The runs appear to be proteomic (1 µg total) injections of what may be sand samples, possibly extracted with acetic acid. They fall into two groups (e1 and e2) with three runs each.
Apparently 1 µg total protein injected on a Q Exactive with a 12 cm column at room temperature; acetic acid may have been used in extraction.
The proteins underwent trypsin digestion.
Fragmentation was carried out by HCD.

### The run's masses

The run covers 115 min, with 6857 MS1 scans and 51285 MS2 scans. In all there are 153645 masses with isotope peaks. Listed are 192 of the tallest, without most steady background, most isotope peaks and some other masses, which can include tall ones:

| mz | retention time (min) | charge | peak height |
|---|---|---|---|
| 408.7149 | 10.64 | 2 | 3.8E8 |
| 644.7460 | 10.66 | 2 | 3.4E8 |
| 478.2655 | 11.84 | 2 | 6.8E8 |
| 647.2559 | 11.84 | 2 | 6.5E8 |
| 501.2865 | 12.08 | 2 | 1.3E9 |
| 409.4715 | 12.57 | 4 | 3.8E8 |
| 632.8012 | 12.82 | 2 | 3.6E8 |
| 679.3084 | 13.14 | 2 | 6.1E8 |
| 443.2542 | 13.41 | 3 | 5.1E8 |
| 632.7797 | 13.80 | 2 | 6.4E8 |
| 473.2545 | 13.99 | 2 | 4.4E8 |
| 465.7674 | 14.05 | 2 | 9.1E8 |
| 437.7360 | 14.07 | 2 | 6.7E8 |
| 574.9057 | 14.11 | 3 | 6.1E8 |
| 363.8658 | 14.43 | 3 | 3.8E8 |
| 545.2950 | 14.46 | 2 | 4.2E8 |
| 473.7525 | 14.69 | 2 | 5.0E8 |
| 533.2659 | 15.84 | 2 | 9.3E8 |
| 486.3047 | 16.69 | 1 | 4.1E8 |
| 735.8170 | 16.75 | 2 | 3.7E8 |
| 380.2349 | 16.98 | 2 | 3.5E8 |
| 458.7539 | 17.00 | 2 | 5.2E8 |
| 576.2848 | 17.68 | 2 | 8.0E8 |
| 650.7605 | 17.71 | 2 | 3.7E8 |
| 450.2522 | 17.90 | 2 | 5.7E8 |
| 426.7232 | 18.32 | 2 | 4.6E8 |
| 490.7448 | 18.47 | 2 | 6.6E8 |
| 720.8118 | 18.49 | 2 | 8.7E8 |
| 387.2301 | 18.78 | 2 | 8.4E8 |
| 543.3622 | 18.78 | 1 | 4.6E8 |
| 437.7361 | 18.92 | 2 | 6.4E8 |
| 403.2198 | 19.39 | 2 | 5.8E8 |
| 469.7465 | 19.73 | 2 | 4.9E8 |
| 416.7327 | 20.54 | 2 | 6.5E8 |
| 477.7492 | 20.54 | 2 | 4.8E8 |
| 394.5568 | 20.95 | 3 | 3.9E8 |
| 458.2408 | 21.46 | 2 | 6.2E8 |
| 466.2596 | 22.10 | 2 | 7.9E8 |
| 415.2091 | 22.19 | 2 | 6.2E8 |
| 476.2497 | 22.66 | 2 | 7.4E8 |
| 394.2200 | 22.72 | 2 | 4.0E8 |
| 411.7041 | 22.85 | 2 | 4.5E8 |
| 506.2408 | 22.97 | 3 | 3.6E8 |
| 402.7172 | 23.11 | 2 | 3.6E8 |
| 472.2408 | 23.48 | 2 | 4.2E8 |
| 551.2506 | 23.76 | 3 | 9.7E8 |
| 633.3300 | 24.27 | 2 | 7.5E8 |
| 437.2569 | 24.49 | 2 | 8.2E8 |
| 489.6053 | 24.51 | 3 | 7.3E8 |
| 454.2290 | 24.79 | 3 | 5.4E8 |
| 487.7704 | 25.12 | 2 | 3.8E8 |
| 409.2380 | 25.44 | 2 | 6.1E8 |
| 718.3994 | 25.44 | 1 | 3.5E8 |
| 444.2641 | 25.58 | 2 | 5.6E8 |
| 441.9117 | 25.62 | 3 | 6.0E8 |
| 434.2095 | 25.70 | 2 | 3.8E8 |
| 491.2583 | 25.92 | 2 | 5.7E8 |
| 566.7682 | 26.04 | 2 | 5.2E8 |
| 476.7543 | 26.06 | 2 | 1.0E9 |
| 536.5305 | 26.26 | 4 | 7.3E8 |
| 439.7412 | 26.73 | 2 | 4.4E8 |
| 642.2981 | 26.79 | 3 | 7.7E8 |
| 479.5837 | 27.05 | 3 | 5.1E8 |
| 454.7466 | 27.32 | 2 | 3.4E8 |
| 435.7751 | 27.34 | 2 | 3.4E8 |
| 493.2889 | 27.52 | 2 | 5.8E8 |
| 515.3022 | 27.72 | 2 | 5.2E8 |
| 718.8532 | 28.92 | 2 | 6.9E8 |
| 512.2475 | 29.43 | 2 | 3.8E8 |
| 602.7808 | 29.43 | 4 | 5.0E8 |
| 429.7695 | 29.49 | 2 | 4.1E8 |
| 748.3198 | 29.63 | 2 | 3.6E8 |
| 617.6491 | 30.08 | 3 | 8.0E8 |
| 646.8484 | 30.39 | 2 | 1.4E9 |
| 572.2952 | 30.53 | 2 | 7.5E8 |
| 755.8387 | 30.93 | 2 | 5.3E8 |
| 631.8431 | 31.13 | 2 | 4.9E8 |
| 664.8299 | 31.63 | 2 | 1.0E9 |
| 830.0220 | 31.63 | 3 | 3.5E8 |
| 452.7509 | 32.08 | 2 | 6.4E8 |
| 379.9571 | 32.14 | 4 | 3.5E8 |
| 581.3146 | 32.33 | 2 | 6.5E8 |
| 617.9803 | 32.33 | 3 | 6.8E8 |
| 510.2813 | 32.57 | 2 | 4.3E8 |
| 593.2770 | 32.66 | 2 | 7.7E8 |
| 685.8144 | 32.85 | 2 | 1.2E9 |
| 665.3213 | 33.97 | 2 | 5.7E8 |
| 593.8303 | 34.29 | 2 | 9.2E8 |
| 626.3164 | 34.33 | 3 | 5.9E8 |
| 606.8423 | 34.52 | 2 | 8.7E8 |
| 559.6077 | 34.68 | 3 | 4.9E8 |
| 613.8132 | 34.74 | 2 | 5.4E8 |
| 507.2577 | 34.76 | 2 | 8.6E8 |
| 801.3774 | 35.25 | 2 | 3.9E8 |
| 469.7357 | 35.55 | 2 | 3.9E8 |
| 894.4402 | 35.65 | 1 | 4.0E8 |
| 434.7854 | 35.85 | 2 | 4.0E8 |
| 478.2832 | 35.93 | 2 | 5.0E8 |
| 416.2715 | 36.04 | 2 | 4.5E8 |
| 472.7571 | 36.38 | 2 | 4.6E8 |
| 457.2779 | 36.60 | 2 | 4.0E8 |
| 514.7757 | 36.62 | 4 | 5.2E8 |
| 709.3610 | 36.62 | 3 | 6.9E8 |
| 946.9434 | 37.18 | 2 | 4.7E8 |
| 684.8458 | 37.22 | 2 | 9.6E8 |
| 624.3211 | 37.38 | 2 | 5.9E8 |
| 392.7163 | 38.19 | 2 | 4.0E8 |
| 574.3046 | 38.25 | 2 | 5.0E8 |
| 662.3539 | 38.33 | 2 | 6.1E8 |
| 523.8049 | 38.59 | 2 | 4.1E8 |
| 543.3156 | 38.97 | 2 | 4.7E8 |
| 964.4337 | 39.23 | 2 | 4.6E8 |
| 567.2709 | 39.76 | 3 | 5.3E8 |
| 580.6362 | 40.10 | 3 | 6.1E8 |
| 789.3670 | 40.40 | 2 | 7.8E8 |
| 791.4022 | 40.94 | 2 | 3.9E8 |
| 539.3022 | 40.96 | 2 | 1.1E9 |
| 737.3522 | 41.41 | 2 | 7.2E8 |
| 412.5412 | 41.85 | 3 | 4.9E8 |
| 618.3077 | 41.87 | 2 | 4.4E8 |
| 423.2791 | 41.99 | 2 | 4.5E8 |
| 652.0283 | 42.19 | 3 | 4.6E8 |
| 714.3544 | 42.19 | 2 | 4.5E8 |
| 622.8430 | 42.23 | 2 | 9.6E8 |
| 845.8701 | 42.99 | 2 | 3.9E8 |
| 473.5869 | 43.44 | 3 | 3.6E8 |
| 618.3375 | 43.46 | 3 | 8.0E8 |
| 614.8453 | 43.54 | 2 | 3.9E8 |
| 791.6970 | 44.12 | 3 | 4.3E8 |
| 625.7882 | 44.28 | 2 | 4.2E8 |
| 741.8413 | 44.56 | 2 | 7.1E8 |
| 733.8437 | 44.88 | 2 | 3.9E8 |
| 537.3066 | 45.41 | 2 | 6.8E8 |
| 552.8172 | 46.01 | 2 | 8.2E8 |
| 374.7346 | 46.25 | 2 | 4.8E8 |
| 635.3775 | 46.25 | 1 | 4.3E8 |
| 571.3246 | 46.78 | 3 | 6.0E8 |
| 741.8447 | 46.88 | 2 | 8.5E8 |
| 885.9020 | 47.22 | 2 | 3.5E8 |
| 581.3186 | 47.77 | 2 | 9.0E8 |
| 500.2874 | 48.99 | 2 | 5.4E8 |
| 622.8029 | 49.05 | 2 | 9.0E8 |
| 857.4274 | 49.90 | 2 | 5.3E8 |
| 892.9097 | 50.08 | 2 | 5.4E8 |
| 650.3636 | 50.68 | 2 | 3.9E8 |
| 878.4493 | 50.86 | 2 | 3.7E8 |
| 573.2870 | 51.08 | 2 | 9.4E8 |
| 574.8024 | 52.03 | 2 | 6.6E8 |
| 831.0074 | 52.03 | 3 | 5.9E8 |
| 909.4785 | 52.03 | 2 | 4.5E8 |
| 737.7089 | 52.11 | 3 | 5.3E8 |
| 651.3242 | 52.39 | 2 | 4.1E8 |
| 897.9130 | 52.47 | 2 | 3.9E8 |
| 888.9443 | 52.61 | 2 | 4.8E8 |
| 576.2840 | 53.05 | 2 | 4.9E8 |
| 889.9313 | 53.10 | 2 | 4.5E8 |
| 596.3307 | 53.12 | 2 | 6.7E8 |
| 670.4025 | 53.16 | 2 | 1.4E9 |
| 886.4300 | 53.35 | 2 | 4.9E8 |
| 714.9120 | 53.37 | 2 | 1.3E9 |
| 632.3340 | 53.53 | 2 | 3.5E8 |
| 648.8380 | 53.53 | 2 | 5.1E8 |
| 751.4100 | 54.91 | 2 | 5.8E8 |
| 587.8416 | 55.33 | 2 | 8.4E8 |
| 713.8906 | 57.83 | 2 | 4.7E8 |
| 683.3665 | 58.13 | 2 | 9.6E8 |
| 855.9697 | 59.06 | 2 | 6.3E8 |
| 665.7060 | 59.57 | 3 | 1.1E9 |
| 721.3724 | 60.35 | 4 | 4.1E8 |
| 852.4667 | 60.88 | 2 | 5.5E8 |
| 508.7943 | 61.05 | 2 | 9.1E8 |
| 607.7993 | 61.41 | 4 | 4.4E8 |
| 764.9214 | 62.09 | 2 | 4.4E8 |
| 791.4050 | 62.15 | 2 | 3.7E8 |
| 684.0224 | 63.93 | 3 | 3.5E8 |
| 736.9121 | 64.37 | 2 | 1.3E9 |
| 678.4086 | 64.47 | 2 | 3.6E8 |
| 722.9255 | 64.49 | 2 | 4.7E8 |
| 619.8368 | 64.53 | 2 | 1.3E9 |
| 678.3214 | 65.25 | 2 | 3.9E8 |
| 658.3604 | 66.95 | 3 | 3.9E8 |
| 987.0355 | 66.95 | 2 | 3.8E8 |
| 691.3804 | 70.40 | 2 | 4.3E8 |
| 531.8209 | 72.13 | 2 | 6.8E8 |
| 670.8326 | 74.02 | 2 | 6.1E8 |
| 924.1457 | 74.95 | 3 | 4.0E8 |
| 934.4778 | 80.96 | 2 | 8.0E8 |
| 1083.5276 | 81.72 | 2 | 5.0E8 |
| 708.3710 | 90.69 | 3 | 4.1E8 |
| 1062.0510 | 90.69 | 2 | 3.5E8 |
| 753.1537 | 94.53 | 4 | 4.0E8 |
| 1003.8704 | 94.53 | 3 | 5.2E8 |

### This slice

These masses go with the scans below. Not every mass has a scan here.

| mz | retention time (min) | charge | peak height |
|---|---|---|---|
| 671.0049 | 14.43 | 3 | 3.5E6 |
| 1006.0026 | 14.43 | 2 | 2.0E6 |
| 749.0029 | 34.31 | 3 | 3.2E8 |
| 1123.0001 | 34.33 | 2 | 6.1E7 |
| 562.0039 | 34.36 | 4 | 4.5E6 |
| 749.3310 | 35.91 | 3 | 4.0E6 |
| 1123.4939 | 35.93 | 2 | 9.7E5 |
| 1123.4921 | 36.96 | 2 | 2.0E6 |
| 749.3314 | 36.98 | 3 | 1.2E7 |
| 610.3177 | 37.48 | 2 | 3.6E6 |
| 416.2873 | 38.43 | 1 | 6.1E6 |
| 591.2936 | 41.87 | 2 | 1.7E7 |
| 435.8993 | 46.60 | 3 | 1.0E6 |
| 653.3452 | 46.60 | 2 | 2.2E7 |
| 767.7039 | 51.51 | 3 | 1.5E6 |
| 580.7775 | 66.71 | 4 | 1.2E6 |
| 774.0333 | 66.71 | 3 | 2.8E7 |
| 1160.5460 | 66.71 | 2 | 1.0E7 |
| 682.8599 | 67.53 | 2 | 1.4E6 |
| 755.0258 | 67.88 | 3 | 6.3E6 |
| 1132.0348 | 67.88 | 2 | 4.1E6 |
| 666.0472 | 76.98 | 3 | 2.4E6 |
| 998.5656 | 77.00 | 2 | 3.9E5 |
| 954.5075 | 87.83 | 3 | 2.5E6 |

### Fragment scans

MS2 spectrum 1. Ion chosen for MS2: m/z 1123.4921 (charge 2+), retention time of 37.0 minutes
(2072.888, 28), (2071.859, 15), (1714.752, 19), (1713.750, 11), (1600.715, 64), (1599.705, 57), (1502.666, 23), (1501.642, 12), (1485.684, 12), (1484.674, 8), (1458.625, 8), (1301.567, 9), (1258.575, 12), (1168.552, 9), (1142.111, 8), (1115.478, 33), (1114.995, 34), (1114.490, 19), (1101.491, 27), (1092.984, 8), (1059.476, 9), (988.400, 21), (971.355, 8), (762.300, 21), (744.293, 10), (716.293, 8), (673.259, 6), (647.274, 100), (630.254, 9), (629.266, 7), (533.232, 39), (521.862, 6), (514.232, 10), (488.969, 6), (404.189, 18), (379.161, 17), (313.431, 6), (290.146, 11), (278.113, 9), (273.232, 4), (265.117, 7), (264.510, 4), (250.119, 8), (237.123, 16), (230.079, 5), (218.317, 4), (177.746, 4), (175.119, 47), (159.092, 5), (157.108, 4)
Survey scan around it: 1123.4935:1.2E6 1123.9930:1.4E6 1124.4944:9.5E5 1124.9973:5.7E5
Ions assigned: {"y1-H2O": 157.108, "Imm-W": 159.092, "y1": 175.119, "internal N[Deamidated]N": 230.079, "a2": 237.123, "internal YN-CO": 250.119, "b2": 265.117, "internal YN": 278.113, "y2": 290.146, "b3": 379.161, "y3": 404.189, "y4": 533.232, "y5-H2O": 629.266, "y5-NH3": 630.254, "y5": 647.274, "y6-H2O": 744.293, "y6": 762.300, "y8": 988.400, "p-H2O(2+)": 1114.490, "p-H2O(2+) iso1": 1114.995, "b10": 1258.575, "b12": 1484.674, "b12 iso1": 1485.684, "y13-NH3": 1501.642, "b13": 1599.705, "b13 iso1": 1600.715, "b14": 1713.750, "b14 iso1": 1714.752, "b17": 2071.859}
Putative IDs: {"TYNYWTVSSRPEN[Deamidated]NENDR": 0.98}

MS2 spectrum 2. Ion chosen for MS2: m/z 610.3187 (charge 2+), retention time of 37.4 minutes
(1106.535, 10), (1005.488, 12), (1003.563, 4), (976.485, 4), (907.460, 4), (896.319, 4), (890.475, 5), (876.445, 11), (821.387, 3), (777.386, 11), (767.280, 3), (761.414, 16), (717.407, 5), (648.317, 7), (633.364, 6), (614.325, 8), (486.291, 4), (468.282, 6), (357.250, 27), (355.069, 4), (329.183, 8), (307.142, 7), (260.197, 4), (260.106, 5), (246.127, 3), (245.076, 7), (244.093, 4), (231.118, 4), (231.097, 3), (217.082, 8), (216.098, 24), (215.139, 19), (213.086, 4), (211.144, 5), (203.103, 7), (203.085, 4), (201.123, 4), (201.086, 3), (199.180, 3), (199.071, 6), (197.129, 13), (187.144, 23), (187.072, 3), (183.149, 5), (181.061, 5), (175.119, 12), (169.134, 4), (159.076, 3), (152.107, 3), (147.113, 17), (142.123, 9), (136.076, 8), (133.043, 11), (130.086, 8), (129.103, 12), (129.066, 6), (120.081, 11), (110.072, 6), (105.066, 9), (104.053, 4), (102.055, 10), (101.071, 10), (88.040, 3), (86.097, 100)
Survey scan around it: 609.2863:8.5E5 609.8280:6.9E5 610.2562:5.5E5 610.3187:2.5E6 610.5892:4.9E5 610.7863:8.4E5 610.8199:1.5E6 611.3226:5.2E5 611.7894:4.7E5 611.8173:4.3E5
Ions assigned: {"Imm-L/I": 86.097, "Imm-D": 88.040, "internal GA-CO": 101.071, "Imm-E": 102.055, "Imm-F": 120.081, "internal GA": 129.066, "y1-H2O": 129.103, "y1-NH3": 130.086, "y1": 147.113, "internal PL-CO": 183.149, "a2": 187.144, "b2-H2O": 197.129, "internal TE-CO": 203.103, "internal PL": 211.144, "internal TE-H2O": 213.086, "b2": 215.139, "internal ED-CO": 217.082, "internal TE": 231.097, "internal DGA": 244.093, "internal ED": 245.076, "y2": 260.197, "y3": 357.250, "y4-H2O": 468.282, "y4": 486.291, "y5": 633.364, "y7": 761.414, "y8": 876.445, "y9": 1005.488, "y10": 1106.535}
Putative IDs: {"ITEDGAFEPLK": 0.90}

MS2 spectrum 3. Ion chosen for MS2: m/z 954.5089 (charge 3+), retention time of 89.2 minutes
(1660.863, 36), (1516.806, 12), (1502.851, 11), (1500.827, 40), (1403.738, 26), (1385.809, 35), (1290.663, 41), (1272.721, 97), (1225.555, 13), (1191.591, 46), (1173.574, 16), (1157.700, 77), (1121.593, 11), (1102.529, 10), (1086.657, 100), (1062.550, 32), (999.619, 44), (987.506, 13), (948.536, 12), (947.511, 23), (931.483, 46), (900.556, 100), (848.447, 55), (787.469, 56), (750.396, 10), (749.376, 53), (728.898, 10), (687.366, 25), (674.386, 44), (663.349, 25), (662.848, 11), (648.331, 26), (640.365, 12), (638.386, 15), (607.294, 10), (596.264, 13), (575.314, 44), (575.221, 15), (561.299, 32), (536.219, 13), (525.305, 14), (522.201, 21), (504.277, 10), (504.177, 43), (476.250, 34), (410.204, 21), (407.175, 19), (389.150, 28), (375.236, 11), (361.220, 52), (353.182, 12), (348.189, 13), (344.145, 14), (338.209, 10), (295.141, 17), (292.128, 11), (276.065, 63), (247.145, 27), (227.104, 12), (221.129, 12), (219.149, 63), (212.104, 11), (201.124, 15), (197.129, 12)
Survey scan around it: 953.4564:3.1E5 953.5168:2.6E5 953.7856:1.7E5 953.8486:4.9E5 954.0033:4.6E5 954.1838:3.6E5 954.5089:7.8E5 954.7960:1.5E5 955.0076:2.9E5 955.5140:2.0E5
Ions assigned: {"internal PGG": 212.104, "b3-NH3": 338.209, "internal VED": 344.145, "y3": 375.236, "y4": 504.277, "internal PGGTVL": 525.305, "y5": 561.299, "b6": 640.365, "y6": 648.331, "y7": 749.376, "y14-NH3(2+)": 750.396, "y8": 848.447, "b8": 931.483, "y9": 947.511, "y10": 1062.550, "y11-H2O": 1173.574, "y11": 1191.591, "y12": 1290.663, "y13": 1403.738, "y14": 1516.806}
Putative IDs: {"QLIEGVYQPGGTVLLVEDVVTSGESIR via the M+3 peak": 0.55, "QLIEGVYQ[Deamidated]PGGTVLLVEDVVTSGESIR via the M+2 peak": 0.30, "Q[Deamidated]LIEGVYQPGGTVLLVEDVVTSGESIR via the M+2 peak": 0.05}
The 1 Da shift has two readings: isotope or deamidation.

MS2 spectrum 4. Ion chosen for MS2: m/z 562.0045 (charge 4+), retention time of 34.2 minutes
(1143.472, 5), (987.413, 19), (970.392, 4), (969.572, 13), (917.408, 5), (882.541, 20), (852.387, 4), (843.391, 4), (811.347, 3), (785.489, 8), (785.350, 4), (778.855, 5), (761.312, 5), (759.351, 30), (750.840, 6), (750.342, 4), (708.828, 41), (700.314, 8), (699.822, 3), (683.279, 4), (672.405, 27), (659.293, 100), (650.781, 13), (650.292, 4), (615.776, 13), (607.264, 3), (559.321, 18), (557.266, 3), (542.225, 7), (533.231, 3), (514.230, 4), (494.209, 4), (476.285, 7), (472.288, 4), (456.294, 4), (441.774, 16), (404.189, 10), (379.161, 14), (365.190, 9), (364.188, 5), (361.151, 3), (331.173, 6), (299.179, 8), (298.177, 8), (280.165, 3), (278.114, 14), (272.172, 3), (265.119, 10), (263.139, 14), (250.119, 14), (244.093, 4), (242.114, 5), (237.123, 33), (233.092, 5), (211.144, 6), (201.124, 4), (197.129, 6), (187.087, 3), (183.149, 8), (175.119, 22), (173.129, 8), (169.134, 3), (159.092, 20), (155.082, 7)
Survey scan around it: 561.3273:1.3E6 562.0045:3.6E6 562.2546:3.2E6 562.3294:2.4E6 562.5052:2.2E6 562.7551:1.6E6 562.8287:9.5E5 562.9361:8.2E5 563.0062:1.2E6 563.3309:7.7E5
Against scan 1, the neutral mass is about 0.98 Da lighter. Shared peaks include that scan's b2, b3, y1, y3 and y4. Shifted by that mass: that scan's y6 to 761.312, y8 to 987.413.
Ions assigned: {"Imm-W": 159.092, "internal TV-CO": 173.129, "y1": 175.119, "internal TV": 201.124, "a2": 237.123, "internal EN": 244.093, "internal YN-CO": 250.119, "b2": 265.119, "internal YN": 278.114, "internal SSR": 331.173, "b3-H2O": 361.151, "b3": 379.161, "y3": 404.189, "y8(2+)": 494.209, "a4": 514.230, "y4": 533.231, "b4": 542.225, "y10-NH3(2+)": 607.264, "y10(2+)": 615.776, "y11-H2O(2+)": 650.292, "y11-NH3(2+)": 650.781, "y11(2+)": 659.293, "y12-H2O(2+)": 699.822, "y12-NH3(2+)": 700.314, "y12(2+)": 708.828, "y13-H2O(2+)": 750.342, "y13-NH3(2+)": 750.840, "y13(2+)": 759.351, "y6": 761.312, "b6-H2O": 811.347, "y14-H2O(2+)": 843.391, "y14(2+)": 852.387, "y8-NH3": 970.392, "y8": 987.413}
Putative IDs: {"TYNYWTVSSRPENNENDR": 0.99}

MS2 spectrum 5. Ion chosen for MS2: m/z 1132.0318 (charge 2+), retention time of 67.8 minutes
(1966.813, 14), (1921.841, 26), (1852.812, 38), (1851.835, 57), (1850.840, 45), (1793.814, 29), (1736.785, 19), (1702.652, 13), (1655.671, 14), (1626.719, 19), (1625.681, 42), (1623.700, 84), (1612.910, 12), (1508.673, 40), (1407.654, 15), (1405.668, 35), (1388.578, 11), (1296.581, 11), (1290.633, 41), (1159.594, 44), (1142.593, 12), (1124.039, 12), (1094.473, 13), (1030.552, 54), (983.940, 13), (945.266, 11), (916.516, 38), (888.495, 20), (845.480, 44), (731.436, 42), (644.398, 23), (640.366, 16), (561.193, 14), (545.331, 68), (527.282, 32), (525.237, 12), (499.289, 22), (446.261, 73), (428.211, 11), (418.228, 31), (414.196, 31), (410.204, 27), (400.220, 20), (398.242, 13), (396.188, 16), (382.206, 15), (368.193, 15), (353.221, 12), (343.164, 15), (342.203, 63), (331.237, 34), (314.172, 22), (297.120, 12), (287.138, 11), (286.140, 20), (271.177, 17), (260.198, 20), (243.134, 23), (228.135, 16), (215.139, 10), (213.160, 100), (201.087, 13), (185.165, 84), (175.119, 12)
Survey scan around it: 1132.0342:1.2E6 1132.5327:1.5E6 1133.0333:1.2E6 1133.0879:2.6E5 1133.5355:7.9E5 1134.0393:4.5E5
Ions assigned: {"a2": 185.165, "internal EA": 201.087, "b2": 213.160, "internal LE-CO": 215.139, "internal GGL": 228.135, "internal LE": 243.134, "y2": 260.198, "internal GLD": 286.140, "internal LEA": 314.172, "y3": 331.237, "b3": 342.203, "internal GGLD": 343.164, "internal NSVV": 400.220, "y4": 446.261, "a6": 499.289, "b6": 527.282, "y5": 545.331, "b7": 640.366, "y6": 644.398, "y7": 731.436, "y8": 845.480, "y9": 916.516, "y10": 1030.552, "y11": 1159.594, "y12": 1290.633, "y13": 1405.668, "y14": 1508.673, "y15": 1623.700, "y16": 1736.785, "y17": 1793.814, "y18": 1850.840, "y18 iso1": 1851.835, "y19": 1921.841}
Putative IDs: {"VLEAGGLDCDMENANSVVDALK": 0.99}

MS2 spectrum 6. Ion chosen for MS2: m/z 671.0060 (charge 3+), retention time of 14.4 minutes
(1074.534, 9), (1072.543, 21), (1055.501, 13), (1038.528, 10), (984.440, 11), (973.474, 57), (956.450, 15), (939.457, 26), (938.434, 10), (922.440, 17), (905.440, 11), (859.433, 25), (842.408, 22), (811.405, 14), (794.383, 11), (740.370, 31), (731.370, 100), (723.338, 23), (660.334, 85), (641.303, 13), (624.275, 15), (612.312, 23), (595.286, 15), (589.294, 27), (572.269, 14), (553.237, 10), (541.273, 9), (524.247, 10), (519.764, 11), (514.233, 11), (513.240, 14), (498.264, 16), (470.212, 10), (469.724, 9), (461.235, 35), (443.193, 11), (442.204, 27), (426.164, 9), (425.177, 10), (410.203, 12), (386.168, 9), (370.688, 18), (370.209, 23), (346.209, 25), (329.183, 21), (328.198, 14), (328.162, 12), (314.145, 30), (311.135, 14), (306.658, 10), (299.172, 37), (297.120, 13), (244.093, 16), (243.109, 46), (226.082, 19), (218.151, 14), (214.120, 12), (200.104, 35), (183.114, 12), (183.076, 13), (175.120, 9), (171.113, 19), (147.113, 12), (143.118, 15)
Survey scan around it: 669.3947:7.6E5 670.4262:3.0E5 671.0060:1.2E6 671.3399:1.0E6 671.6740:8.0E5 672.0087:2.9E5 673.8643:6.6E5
Ions assigned: {"a2": 143.118, "y1": 147.113, "b2": 171.113, "internal AQ": 200.104, "internal VN": 214.120, "y2": 218.151, "internal QN": 243.109, "internal QD": 244.093, "b3": 299.172, "internal AQN": 314.145, "internal QAQ": 328.162, "y3-H2O": 328.198, "y3-NH3": 329.183, "y3": 346.209, "b4": 370.209, "internal AAQD": 386.168, "internal QAQN": 442.204, "internal AQDQ": 443.193, "y4": 461.235, "b5": 498.264, "y5-NH3": 572.269, "y5": 589.294, "b6-NH3": 595.286, "b6": 612.312, "y6": 660.334, "b7-NH3": 723.338, "y7": 731.370, "b7": 740.370, "b8-NH3": 794.383, "b8": 811.405, "y8-NH3": 842.408, "y8": 859.433, "b9-NH3": 922.440, "b9": 939.457, "y9": 973.474, "b10": 1038.528, "y10-NH3": 1055.501, "y10": 1072.543}
Putative IDs: {"VAQAQNQAQVNQAAQDQAK": 0.99}

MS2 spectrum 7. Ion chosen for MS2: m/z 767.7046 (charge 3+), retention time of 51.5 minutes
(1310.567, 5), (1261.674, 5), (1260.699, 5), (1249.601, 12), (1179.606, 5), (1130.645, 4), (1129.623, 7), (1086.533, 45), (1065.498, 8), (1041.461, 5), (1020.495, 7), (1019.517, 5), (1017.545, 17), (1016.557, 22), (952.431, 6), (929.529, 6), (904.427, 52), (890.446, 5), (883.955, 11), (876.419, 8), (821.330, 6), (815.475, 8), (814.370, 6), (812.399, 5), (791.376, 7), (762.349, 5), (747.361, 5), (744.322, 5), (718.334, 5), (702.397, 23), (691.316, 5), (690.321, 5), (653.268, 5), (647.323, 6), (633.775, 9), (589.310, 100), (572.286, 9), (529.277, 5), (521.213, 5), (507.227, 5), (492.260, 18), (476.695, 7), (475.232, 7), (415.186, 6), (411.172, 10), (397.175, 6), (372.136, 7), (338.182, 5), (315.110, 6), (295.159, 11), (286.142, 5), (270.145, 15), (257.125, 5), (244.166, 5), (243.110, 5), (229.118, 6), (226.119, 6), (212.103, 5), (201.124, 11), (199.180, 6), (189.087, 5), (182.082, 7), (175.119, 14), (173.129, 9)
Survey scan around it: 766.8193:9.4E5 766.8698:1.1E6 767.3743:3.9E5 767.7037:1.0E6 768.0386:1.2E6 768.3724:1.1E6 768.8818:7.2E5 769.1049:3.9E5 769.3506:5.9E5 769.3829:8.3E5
Ions assigned: {"y1": 175.119, "internal GPG": 212.103, "y5(2+)": 295.159, "internal PGC[Carbamidomethyl]": 315.110, "y2": 338.182, "internal GPGC[Carbamidomethyl]": 372.136, "y4-NH3": 475.232, "y4": 492.260, "b10(2+)": 521.213, "y5-NH3": 572.286, "y5": 589.310, "y6": 702.397, "y7": 815.475, "y16(2+)": 883.955, "y8": 929.529, "y9": 1016.557, "y10": 1129.623, "y11": 1260.699}
Putative IDs: {"YGPGC[Carbamidomethyl]PQSGHMISNLLPPGYR": 0.99}

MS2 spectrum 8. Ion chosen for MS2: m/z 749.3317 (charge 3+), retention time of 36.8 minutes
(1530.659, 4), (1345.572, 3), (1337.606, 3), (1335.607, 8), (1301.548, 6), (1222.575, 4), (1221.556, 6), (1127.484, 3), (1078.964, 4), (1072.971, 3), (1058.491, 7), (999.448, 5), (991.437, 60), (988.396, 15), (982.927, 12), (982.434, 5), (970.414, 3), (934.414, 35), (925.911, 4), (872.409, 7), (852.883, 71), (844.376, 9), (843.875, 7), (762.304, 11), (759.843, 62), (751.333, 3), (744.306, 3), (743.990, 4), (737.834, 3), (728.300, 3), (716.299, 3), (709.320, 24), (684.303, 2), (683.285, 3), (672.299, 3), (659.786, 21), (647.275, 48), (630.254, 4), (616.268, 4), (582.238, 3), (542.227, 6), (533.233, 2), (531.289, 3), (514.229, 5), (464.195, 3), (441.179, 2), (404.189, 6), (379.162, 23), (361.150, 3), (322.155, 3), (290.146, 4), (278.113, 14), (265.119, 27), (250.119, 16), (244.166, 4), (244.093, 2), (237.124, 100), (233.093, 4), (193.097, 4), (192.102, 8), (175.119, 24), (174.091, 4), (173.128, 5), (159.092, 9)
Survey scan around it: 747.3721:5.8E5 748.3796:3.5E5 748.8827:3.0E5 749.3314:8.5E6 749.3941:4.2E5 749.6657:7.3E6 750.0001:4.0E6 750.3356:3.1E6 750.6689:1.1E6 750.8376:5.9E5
Same neutral mass as scan 1, at another charge and at about the same time. The peaks in common include scan 1's b3, y1, y2, y3, y4, y5, y6 and y8.
Ions assigned: {"Imm-W": 159.092, "y1": 175.119, "a2": 237.124, "internal NE": 244.093, "internal YN-CO": 250.119, "b2": 265.119, "internal YN": 278.113, "y2": 290.146, "b3-H2O": 361.150, "b3": 379.162, "y3": 404.189, "internal YNY": 441.179, "internal NYW": 464.195, "a4": 514.229, "y4": 533.233, "b4": 542.227, "y10(2+)": 616.268, "y5-NH3": 630.254, "y5": 647.275, "y11(2+)": 659.786, "y12(2+)": 709.320, "b5": 728.300, "y13-NH3(2+)": 751.333, "y13(2+)": 759.843, "y6": 762.304, "y14-H2O(2+)": 843.875, "y14-NH3(2+)": 844.376, "y14(2+)": 852.883, "y15(2+)": 934.414, "b16-NH3(2+)": 970.414, "y16-H2O(2+)": 982.434, "y16-NH3(2+)": 982.927, "y8": 988.396, "y16(2+)": 991.437, "y17(2+)": 1072.971, "y11-NH3": 1301.548}
Putative IDs: {"TYNYWTVSSRPEN[Deamidated]NENDR": 0.98}

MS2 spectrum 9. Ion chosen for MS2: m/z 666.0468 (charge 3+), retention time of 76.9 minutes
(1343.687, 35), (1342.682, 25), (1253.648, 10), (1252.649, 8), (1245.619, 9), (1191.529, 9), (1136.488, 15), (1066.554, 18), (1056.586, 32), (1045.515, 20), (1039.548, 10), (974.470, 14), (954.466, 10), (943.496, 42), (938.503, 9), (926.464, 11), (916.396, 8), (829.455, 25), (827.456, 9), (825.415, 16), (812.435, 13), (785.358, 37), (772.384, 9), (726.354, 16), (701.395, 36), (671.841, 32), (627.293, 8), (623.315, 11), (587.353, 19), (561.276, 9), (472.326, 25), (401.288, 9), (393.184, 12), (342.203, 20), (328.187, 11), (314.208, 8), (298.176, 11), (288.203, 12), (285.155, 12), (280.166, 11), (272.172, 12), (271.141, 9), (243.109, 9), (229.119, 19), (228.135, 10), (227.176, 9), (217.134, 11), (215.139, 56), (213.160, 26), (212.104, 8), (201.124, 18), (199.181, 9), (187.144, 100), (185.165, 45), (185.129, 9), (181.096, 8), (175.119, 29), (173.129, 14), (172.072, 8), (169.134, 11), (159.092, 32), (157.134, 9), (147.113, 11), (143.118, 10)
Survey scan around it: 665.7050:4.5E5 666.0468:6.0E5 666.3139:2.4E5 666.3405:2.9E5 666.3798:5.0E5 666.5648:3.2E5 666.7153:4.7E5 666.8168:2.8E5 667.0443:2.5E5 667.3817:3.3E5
Ions assigned: {"y1": 175.119, "a2": 187.144, "b2": 215.139, "internal VNG": 271.141, "internal NGI": 285.155, "y2": 288.203, "b3": 314.208, "y3": 401.288, "y4": 472.326, "y5": 587.353, "y6": 701.395, "y7-NH3": 812.435, "b8": 827.456, "y7": 829.455, "y8-NH3": 926.464, "y8": 943.496, "y9-NH3": 1039.548, "y9": 1056.586}
Putative IDs: {"TLVNGIQTLLNQNDALLR": 0.99}
Likely interfering peptide: ADGNQVILAWEESIGYMPGHTMDK, charge 4, m/z 666.32; its peaks: y1 147.113, y3 393.184, y7 785.358, y8 916.396, y10 1136.488

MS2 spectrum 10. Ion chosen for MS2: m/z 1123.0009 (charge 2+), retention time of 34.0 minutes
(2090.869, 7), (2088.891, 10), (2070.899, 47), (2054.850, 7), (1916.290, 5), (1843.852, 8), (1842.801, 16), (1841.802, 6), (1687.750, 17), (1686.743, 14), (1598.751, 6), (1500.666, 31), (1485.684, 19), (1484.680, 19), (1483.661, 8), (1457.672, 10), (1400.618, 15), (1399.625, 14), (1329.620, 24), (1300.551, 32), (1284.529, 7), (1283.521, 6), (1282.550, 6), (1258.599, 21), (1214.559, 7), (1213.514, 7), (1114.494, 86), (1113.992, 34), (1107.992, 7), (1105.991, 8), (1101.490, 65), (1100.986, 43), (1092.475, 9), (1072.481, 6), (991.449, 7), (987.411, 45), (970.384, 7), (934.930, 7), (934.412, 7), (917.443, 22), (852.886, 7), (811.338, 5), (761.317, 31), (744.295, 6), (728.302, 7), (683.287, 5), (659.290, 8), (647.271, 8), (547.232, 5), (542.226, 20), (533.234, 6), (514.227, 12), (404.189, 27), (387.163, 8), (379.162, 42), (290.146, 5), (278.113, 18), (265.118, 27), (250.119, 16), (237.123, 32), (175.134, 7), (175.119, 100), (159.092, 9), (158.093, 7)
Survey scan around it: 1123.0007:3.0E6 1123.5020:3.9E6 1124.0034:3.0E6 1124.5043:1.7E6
The same neutral mass as scan 4, at another charge and at about the same time. Recurring here: that scan's b3, b4, y1, y3, y4, y6, y8 and y11(2+).
Ions assigned: {"y1-NH3": 158.093, "Imm-W": 159.092, "y1": 175.119, "a2": 237.123, "internal YN-CO": 250.119, "b2": 265.118, "internal YN": 278.113, "y2": 290.146, "b3": 379.162, "y3-NH3": 387.163, "y3": 404.189, "a4": 514.227, "y4": 533.234, "b4": 542.226, "y5": 647.271, "y11(2+)": 659.290, "b5": 728.302, "y6-NH3": 744.295, "y6": 761.317, "b6-H2O": 811.338, "y8-NH3": 970.384, "y8": 987.411, "y17(2+)": 1072.481, "p-H2O(2+)": 1113.992, "p-NH3(2+)": 1114.494, "y10-NH3": 1213.514, "b10": 1258.599, "y11-NH3": 1300.551, "y12-NH3": 1399.625, "y12-NH3 iso1": 1400.618, "b12": 1484.680, "b12 iso1": 1485.684, "y13-NH3": 1500.666, "y14-NH3": 1686.743, "y14-NH3 iso1": 1687.750, "b15": 1841.802, "b17": 2070.899}
Putative IDs: {"TYNYWTVSSRPENNENDR": 0.99}

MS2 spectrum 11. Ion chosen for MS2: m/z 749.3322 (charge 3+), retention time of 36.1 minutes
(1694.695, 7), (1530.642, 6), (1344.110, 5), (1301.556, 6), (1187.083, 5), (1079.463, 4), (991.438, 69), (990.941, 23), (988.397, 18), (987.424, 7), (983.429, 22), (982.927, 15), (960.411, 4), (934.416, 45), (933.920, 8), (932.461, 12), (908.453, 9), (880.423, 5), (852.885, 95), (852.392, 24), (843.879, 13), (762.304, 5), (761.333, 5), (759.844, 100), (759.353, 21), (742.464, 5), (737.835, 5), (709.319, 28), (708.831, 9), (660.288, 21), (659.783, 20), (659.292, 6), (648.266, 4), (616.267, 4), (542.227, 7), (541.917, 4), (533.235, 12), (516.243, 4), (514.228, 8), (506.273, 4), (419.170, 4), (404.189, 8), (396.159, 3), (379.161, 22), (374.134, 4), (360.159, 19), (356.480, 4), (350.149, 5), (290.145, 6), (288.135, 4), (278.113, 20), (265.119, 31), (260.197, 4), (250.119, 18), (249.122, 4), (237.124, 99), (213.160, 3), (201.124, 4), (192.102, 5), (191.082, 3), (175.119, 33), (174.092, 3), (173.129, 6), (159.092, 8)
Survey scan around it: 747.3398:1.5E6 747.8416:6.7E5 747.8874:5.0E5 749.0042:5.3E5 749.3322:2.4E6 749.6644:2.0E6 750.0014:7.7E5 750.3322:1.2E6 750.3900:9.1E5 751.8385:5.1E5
The same precursor as scan 8. A modification may sit on another residue here, which would move the fragments between the two sites. The peaks in common include that scan's y8, y10(2+), y11(2+), y12(2+), y13(2+), y14(2+), y15(2+) and y16(2+).
Ions assigned: {"Imm-W": 159.092, "internal TV-CO": 173.129, "y1": 175.119, "internal TV": 201.124, "a2": 237.124, "internal YN-CO": 250.119, "b2": 265.119, "internal YN": 278.113, "internal WT": 288.135, "y2": 290.145, "internal YW": 350.149, "b3": 379.161, "y3": 404.189, "a4": 514.228, "y4": 533.235, "b4": 542.227, "y10(2+)": 616.267, "y5": 648.266, "y11(2+)": 659.783, "y11(2+) iso1": 660.288, "y12(2+)": 709.319, "y13(2+)": 759.844, "y6": 762.304, "y14-H2O(2+)": 843.879, "y14(2+)": 852.885, "y15(2+)": 934.416, "y16-NH3(2+)": 982.927, "y16-NH3(2+) iso1": 983.429, "y8": 988.397, "y16(2+)": 991.438}
Putative IDs: {"TYNYWTVSSRPENN[Deamidated]ENDR": 0.95}

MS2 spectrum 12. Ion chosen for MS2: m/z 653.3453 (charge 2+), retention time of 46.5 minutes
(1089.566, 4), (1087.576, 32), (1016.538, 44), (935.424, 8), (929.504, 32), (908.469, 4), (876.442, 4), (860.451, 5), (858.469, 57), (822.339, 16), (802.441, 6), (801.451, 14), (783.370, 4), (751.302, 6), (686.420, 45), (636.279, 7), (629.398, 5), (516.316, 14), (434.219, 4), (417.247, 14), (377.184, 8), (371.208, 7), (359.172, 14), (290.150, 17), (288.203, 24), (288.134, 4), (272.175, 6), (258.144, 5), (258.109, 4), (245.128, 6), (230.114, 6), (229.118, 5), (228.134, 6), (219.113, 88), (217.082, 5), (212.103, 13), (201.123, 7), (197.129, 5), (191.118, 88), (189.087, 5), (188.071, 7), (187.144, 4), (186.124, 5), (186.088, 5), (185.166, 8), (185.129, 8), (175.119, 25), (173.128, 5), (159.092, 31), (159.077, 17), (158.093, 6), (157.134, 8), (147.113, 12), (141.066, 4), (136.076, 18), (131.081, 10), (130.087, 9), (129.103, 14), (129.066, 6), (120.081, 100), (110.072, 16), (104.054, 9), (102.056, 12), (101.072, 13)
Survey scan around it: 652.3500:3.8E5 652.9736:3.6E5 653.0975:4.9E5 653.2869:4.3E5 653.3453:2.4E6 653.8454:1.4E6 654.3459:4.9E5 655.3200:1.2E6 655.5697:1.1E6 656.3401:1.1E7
Ions assigned: {"internal AG-CO": 101.072, "Imm-E": 102.056, "Imm-F": 120.081, "internal AG": 129.066, "internal AS-CO": 131.081, "internal AS-H2O": 141.066, "y1-NH3": 158.093, "internal AS": 159.077, "y1": 175.119, "a2": 191.118, "internal VE-CO": 201.123, "internal ASA-H2O": 212.103, "b2": 219.113, "internal VE": 229.118, "internal ASA": 230.114, "y2": 288.203, "b3": 290.150, "b4-H2O": 359.172, "b4": 377.184, "y3": 417.247, "y4": 516.316, "y5": 629.398, "y6": 686.420, "y7": 801.451, "y8": 858.469, "y9": 929.504, "y10": 1016.538, "y11": 1087.576}
Putative IDs: {"AFASAGDGLVELR": 0.99}

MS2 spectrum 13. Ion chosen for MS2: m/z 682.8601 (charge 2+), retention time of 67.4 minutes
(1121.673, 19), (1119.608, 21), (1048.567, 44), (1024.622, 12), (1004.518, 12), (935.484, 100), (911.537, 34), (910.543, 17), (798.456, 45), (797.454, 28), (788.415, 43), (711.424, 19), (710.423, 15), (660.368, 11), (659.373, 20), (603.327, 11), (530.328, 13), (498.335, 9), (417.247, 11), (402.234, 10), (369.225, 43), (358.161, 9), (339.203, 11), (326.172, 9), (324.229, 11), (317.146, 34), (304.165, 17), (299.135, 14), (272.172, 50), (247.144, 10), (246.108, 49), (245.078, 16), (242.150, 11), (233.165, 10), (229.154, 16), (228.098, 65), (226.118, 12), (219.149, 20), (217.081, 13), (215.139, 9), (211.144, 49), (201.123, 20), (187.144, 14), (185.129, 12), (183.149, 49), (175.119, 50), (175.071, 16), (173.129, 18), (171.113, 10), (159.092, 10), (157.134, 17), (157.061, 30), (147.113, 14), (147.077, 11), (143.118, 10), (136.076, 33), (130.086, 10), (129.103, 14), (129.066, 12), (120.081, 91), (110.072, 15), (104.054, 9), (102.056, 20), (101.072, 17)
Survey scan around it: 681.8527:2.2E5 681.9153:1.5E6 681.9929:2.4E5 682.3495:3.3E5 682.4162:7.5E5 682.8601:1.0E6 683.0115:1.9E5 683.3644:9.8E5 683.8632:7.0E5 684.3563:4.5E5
Ions assigned: {"Imm-E": 102.056, "Imm-F": 120.081, "a2": 147.077, "b2-H2O": 157.061, "internal AL-CO": 157.134, "b2": 175.071, "y1": 175.119, "internal AL": 185.129, "b3-H2O": 228.098, "b3": 246.108, "b4-H2O": 299.135, "y2": 304.165, "b4": 317.146, "y3": 417.247, "y4": 530.328, "y5": 659.373, "y6": 788.415, "y7": 935.484, "y8": 1048.567, "y9": 1119.608}
Putative IDs: {"SSAALFEEILER": 0.99}
Likely interfering peptide: AGLPLISPDLIPR, charge 2, m/z 681.41; its peaks: b2 129.066, b3 242.150, y2 272.172, b4 339.203, y6 710.423, y7 797.454

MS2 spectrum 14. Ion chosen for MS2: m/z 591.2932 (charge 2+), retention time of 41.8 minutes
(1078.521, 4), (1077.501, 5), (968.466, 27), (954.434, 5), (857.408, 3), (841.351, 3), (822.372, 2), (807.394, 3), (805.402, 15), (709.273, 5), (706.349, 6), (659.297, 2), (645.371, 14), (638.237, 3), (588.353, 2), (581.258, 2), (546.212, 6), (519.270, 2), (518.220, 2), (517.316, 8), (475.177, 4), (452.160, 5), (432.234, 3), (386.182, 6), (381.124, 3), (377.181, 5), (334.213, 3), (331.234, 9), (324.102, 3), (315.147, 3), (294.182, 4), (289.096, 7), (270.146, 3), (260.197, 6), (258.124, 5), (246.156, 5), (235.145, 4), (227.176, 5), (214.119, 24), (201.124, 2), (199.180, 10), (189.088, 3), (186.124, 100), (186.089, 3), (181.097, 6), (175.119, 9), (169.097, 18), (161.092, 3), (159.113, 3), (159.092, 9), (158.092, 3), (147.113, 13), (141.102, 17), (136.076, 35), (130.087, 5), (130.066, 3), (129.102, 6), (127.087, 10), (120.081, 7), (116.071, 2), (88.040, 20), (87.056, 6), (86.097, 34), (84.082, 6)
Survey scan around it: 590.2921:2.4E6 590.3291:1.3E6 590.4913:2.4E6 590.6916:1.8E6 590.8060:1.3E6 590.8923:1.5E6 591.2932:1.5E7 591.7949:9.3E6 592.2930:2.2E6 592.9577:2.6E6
Ions assigned: {"Imm-K-NH3": 84.082, "Imm-L/I": 86.097, "a1": 87.056, "y1-H2O": 129.102, "y1-NH3": 130.087, "Imm-Y": 136.076, "y1": 147.113, "Imm-W": 159.092, "a2": 186.124, "b2": 214.119, "internal AW": 258.124, "y2": 260.197, "internal C[Carbamidomethyl]GA": 289.096, "internal GAW": 315.147, "internal YC[Carbamidomethyl]": 324.102, "y3": 331.234, "b3": 377.181, "internal YC[Carbamidomethyl]G": 381.124, "internal GAWA": 386.182, "internal YC[Carbamidomethyl]GA": 452.160, "internal C[Carbamidomethyl]GAW": 475.177, "y4": 517.316, "y5": 588.353, "y6": 645.371, "y7": 805.402, "y8": 968.466}
Putative IDs: {"NVYC[Carbamidomethyl]GAWALK": 0.99}

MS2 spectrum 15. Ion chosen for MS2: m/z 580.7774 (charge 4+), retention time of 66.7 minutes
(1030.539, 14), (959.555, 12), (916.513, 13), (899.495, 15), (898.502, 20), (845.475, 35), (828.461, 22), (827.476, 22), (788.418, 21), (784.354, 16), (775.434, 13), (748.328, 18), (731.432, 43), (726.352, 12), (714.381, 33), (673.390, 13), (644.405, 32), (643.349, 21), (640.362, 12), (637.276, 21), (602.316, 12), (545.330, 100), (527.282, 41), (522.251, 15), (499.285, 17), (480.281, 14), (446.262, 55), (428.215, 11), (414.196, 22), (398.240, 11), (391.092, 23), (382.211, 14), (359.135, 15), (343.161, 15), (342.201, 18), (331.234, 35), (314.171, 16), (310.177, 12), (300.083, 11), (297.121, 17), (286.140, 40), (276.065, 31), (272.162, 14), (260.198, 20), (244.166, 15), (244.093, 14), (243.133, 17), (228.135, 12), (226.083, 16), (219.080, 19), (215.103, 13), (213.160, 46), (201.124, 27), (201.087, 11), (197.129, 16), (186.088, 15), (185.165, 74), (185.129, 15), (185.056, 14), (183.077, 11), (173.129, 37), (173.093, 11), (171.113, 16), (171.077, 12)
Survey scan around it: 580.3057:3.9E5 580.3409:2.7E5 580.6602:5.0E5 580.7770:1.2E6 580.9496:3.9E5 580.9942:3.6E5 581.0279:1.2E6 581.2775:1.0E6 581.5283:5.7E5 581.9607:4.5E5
Against scan 5, the neutral mass is about 57.03 Da heavier. Recurring here: scan 5's y2, y3, y4, y5, y6, y7, y8 and y9.
Ions assigned: {"internal GL": 171.113, "internal EA-CO": 173.093, "internal EA-H2O": 183.077, "internal AL": 185.129, "a2": 185.165, "internal NA": 186.088, "internal EA": 201.087, "b2": 213.160, "internal VD": 215.103, "internal EN-H2O": 226.083, "internal GGL": 228.135, "internal LE": 243.133, "internal EN": 244.093, "y2": 260.198, "internal DC[Carbamidomethyl]": 276.065, "internal GLD": 286.140, "internal LEA": 314.171, "y3": 331.234, "b3": 342.201, "internal GGLD": 343.161, "internal DC[Carbamidomethyl]D": 391.092, "y4": 446.262, "a6": 499.285, "b6": 527.282, "y5": 545.330, "b7": 640.362, "y6": 644.405, "y7": 731.432, "y8": 845.475, "y9-H2O": 898.502, "y9-NH3": 899.495, "y9": 916.513}
Putative IDs: {"VLEAGGLDC[Carbamidomethyl]DMENANSVVDALK": 0.99}

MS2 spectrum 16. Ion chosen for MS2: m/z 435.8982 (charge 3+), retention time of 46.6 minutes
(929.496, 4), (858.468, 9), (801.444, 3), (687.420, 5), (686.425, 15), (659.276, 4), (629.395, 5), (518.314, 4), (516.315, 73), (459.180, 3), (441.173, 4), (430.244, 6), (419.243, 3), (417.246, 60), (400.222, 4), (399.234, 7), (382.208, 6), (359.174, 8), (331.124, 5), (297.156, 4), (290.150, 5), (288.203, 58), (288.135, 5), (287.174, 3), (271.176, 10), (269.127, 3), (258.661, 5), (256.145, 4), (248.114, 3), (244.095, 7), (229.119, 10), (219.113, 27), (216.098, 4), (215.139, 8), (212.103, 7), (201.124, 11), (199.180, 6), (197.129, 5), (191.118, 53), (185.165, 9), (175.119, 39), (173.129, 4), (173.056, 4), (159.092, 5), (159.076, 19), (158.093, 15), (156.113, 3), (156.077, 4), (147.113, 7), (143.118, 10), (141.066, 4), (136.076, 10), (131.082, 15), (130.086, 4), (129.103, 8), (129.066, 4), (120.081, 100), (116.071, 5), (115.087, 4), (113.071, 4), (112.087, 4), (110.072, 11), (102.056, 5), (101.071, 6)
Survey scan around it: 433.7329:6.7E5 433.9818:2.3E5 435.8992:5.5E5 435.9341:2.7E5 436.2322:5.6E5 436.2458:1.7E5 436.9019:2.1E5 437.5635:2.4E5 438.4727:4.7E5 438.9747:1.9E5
The same neutral mass as scan 12, in a different charge state and at about the same time. Shared peaks include scan 12's y2, y3, y4, y5, y6, y7, y8 and y9.
Ions assigned: {"internal AG-CO": 101.071, "Imm-E": 102.056, "Imm-R-NH3": 112.087, "Imm-F": 120.081, "internal AG": 129.066, "internal AS-CO": 131.082, "internal AS-H2O": 141.066, "y1-NH3": 158.093, "internal AS": 159.076, "internal GD": 173.056, "y1": 175.119, "a2": 191.118, "internal VE-CO": 201.124, "internal SAG": 216.098, "b2": 219.113, "internal VE": 229.119, "internal AGD": 244.095, "y4(2+)": 258.661, "y2-NH3": 271.176, "y2": 288.203, "b3": 290.150, "internal SAGD": 331.124, "b4-H2O": 359.174, "y3-H2O": 399.234, "y3-NH3": 400.222, "y3": 417.246, "y4": 516.315, "y5": 629.395, "b8-H2O": 659.276, "y6": 686.425, "y7": 801.444, "y8": 858.468, "y9": 929.496}
Putative IDs: {"AFASAGDGLVELR": 0.99}

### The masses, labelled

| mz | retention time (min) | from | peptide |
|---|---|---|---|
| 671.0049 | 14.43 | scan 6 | VAQAQNQAQVNQAAQDQAK |
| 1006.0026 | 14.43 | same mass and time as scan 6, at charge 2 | VAQAQNQAQVNQAAQDQAK |
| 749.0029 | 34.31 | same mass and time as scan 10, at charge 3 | TYNYWTVSSRPENNENDR |
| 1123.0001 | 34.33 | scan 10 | TYNYWTVSSRPENNENDR |
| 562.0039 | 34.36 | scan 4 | TYNYWTVSSRPENNENDR |
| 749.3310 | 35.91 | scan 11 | TYNYWTVSSRPENN[Deamidated]ENDR |
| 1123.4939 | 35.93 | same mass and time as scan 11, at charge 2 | TYNYWTVSSRPENN[Deamidated]ENDR |
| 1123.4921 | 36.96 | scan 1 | TYNYWTVSSRPEN[Deamidated]NENDR |
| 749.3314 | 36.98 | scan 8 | TYNYWTVSSRPEN[Deamidated]NENDR |
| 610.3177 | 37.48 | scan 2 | ITEDGAFEPLK |
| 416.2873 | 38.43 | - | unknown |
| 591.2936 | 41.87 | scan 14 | NVYC[Carbamidomethyl]GAWALK |
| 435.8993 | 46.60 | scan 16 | AFASAGDGLVELR |
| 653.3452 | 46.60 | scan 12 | AFASAGDGLVELR |
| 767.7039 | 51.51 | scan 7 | YGPGC[Carbamidomethyl]PQSGHMISNLLPPGYR |
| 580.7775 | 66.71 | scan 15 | VLEAGGLDC[Carbamidomethyl]DMENANSVVDALK |
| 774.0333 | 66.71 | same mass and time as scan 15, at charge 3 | VLEAGGLDC[Carbamidomethyl]DMENANSVVDALK |
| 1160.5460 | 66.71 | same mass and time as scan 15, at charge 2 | VLEAGGLDC[Carbamidomethyl]DMENANSVVDALK |
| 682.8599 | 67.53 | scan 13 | SSAALFEEILER |
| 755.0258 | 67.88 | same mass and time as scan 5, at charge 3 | VLEAGGLDCDMENANSVVDALK |
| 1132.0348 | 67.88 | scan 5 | VLEAGGLDCDMENANSVVDALK |
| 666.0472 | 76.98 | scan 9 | TLVNGIQTLLNQNDALLR |
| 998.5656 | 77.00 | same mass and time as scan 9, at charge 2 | TLVNGIQTLLNQNDALLR |
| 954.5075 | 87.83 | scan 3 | QLIEGVYQPGGTVLLVEDVVTSGESIR via the M+3 peak (uncertain) |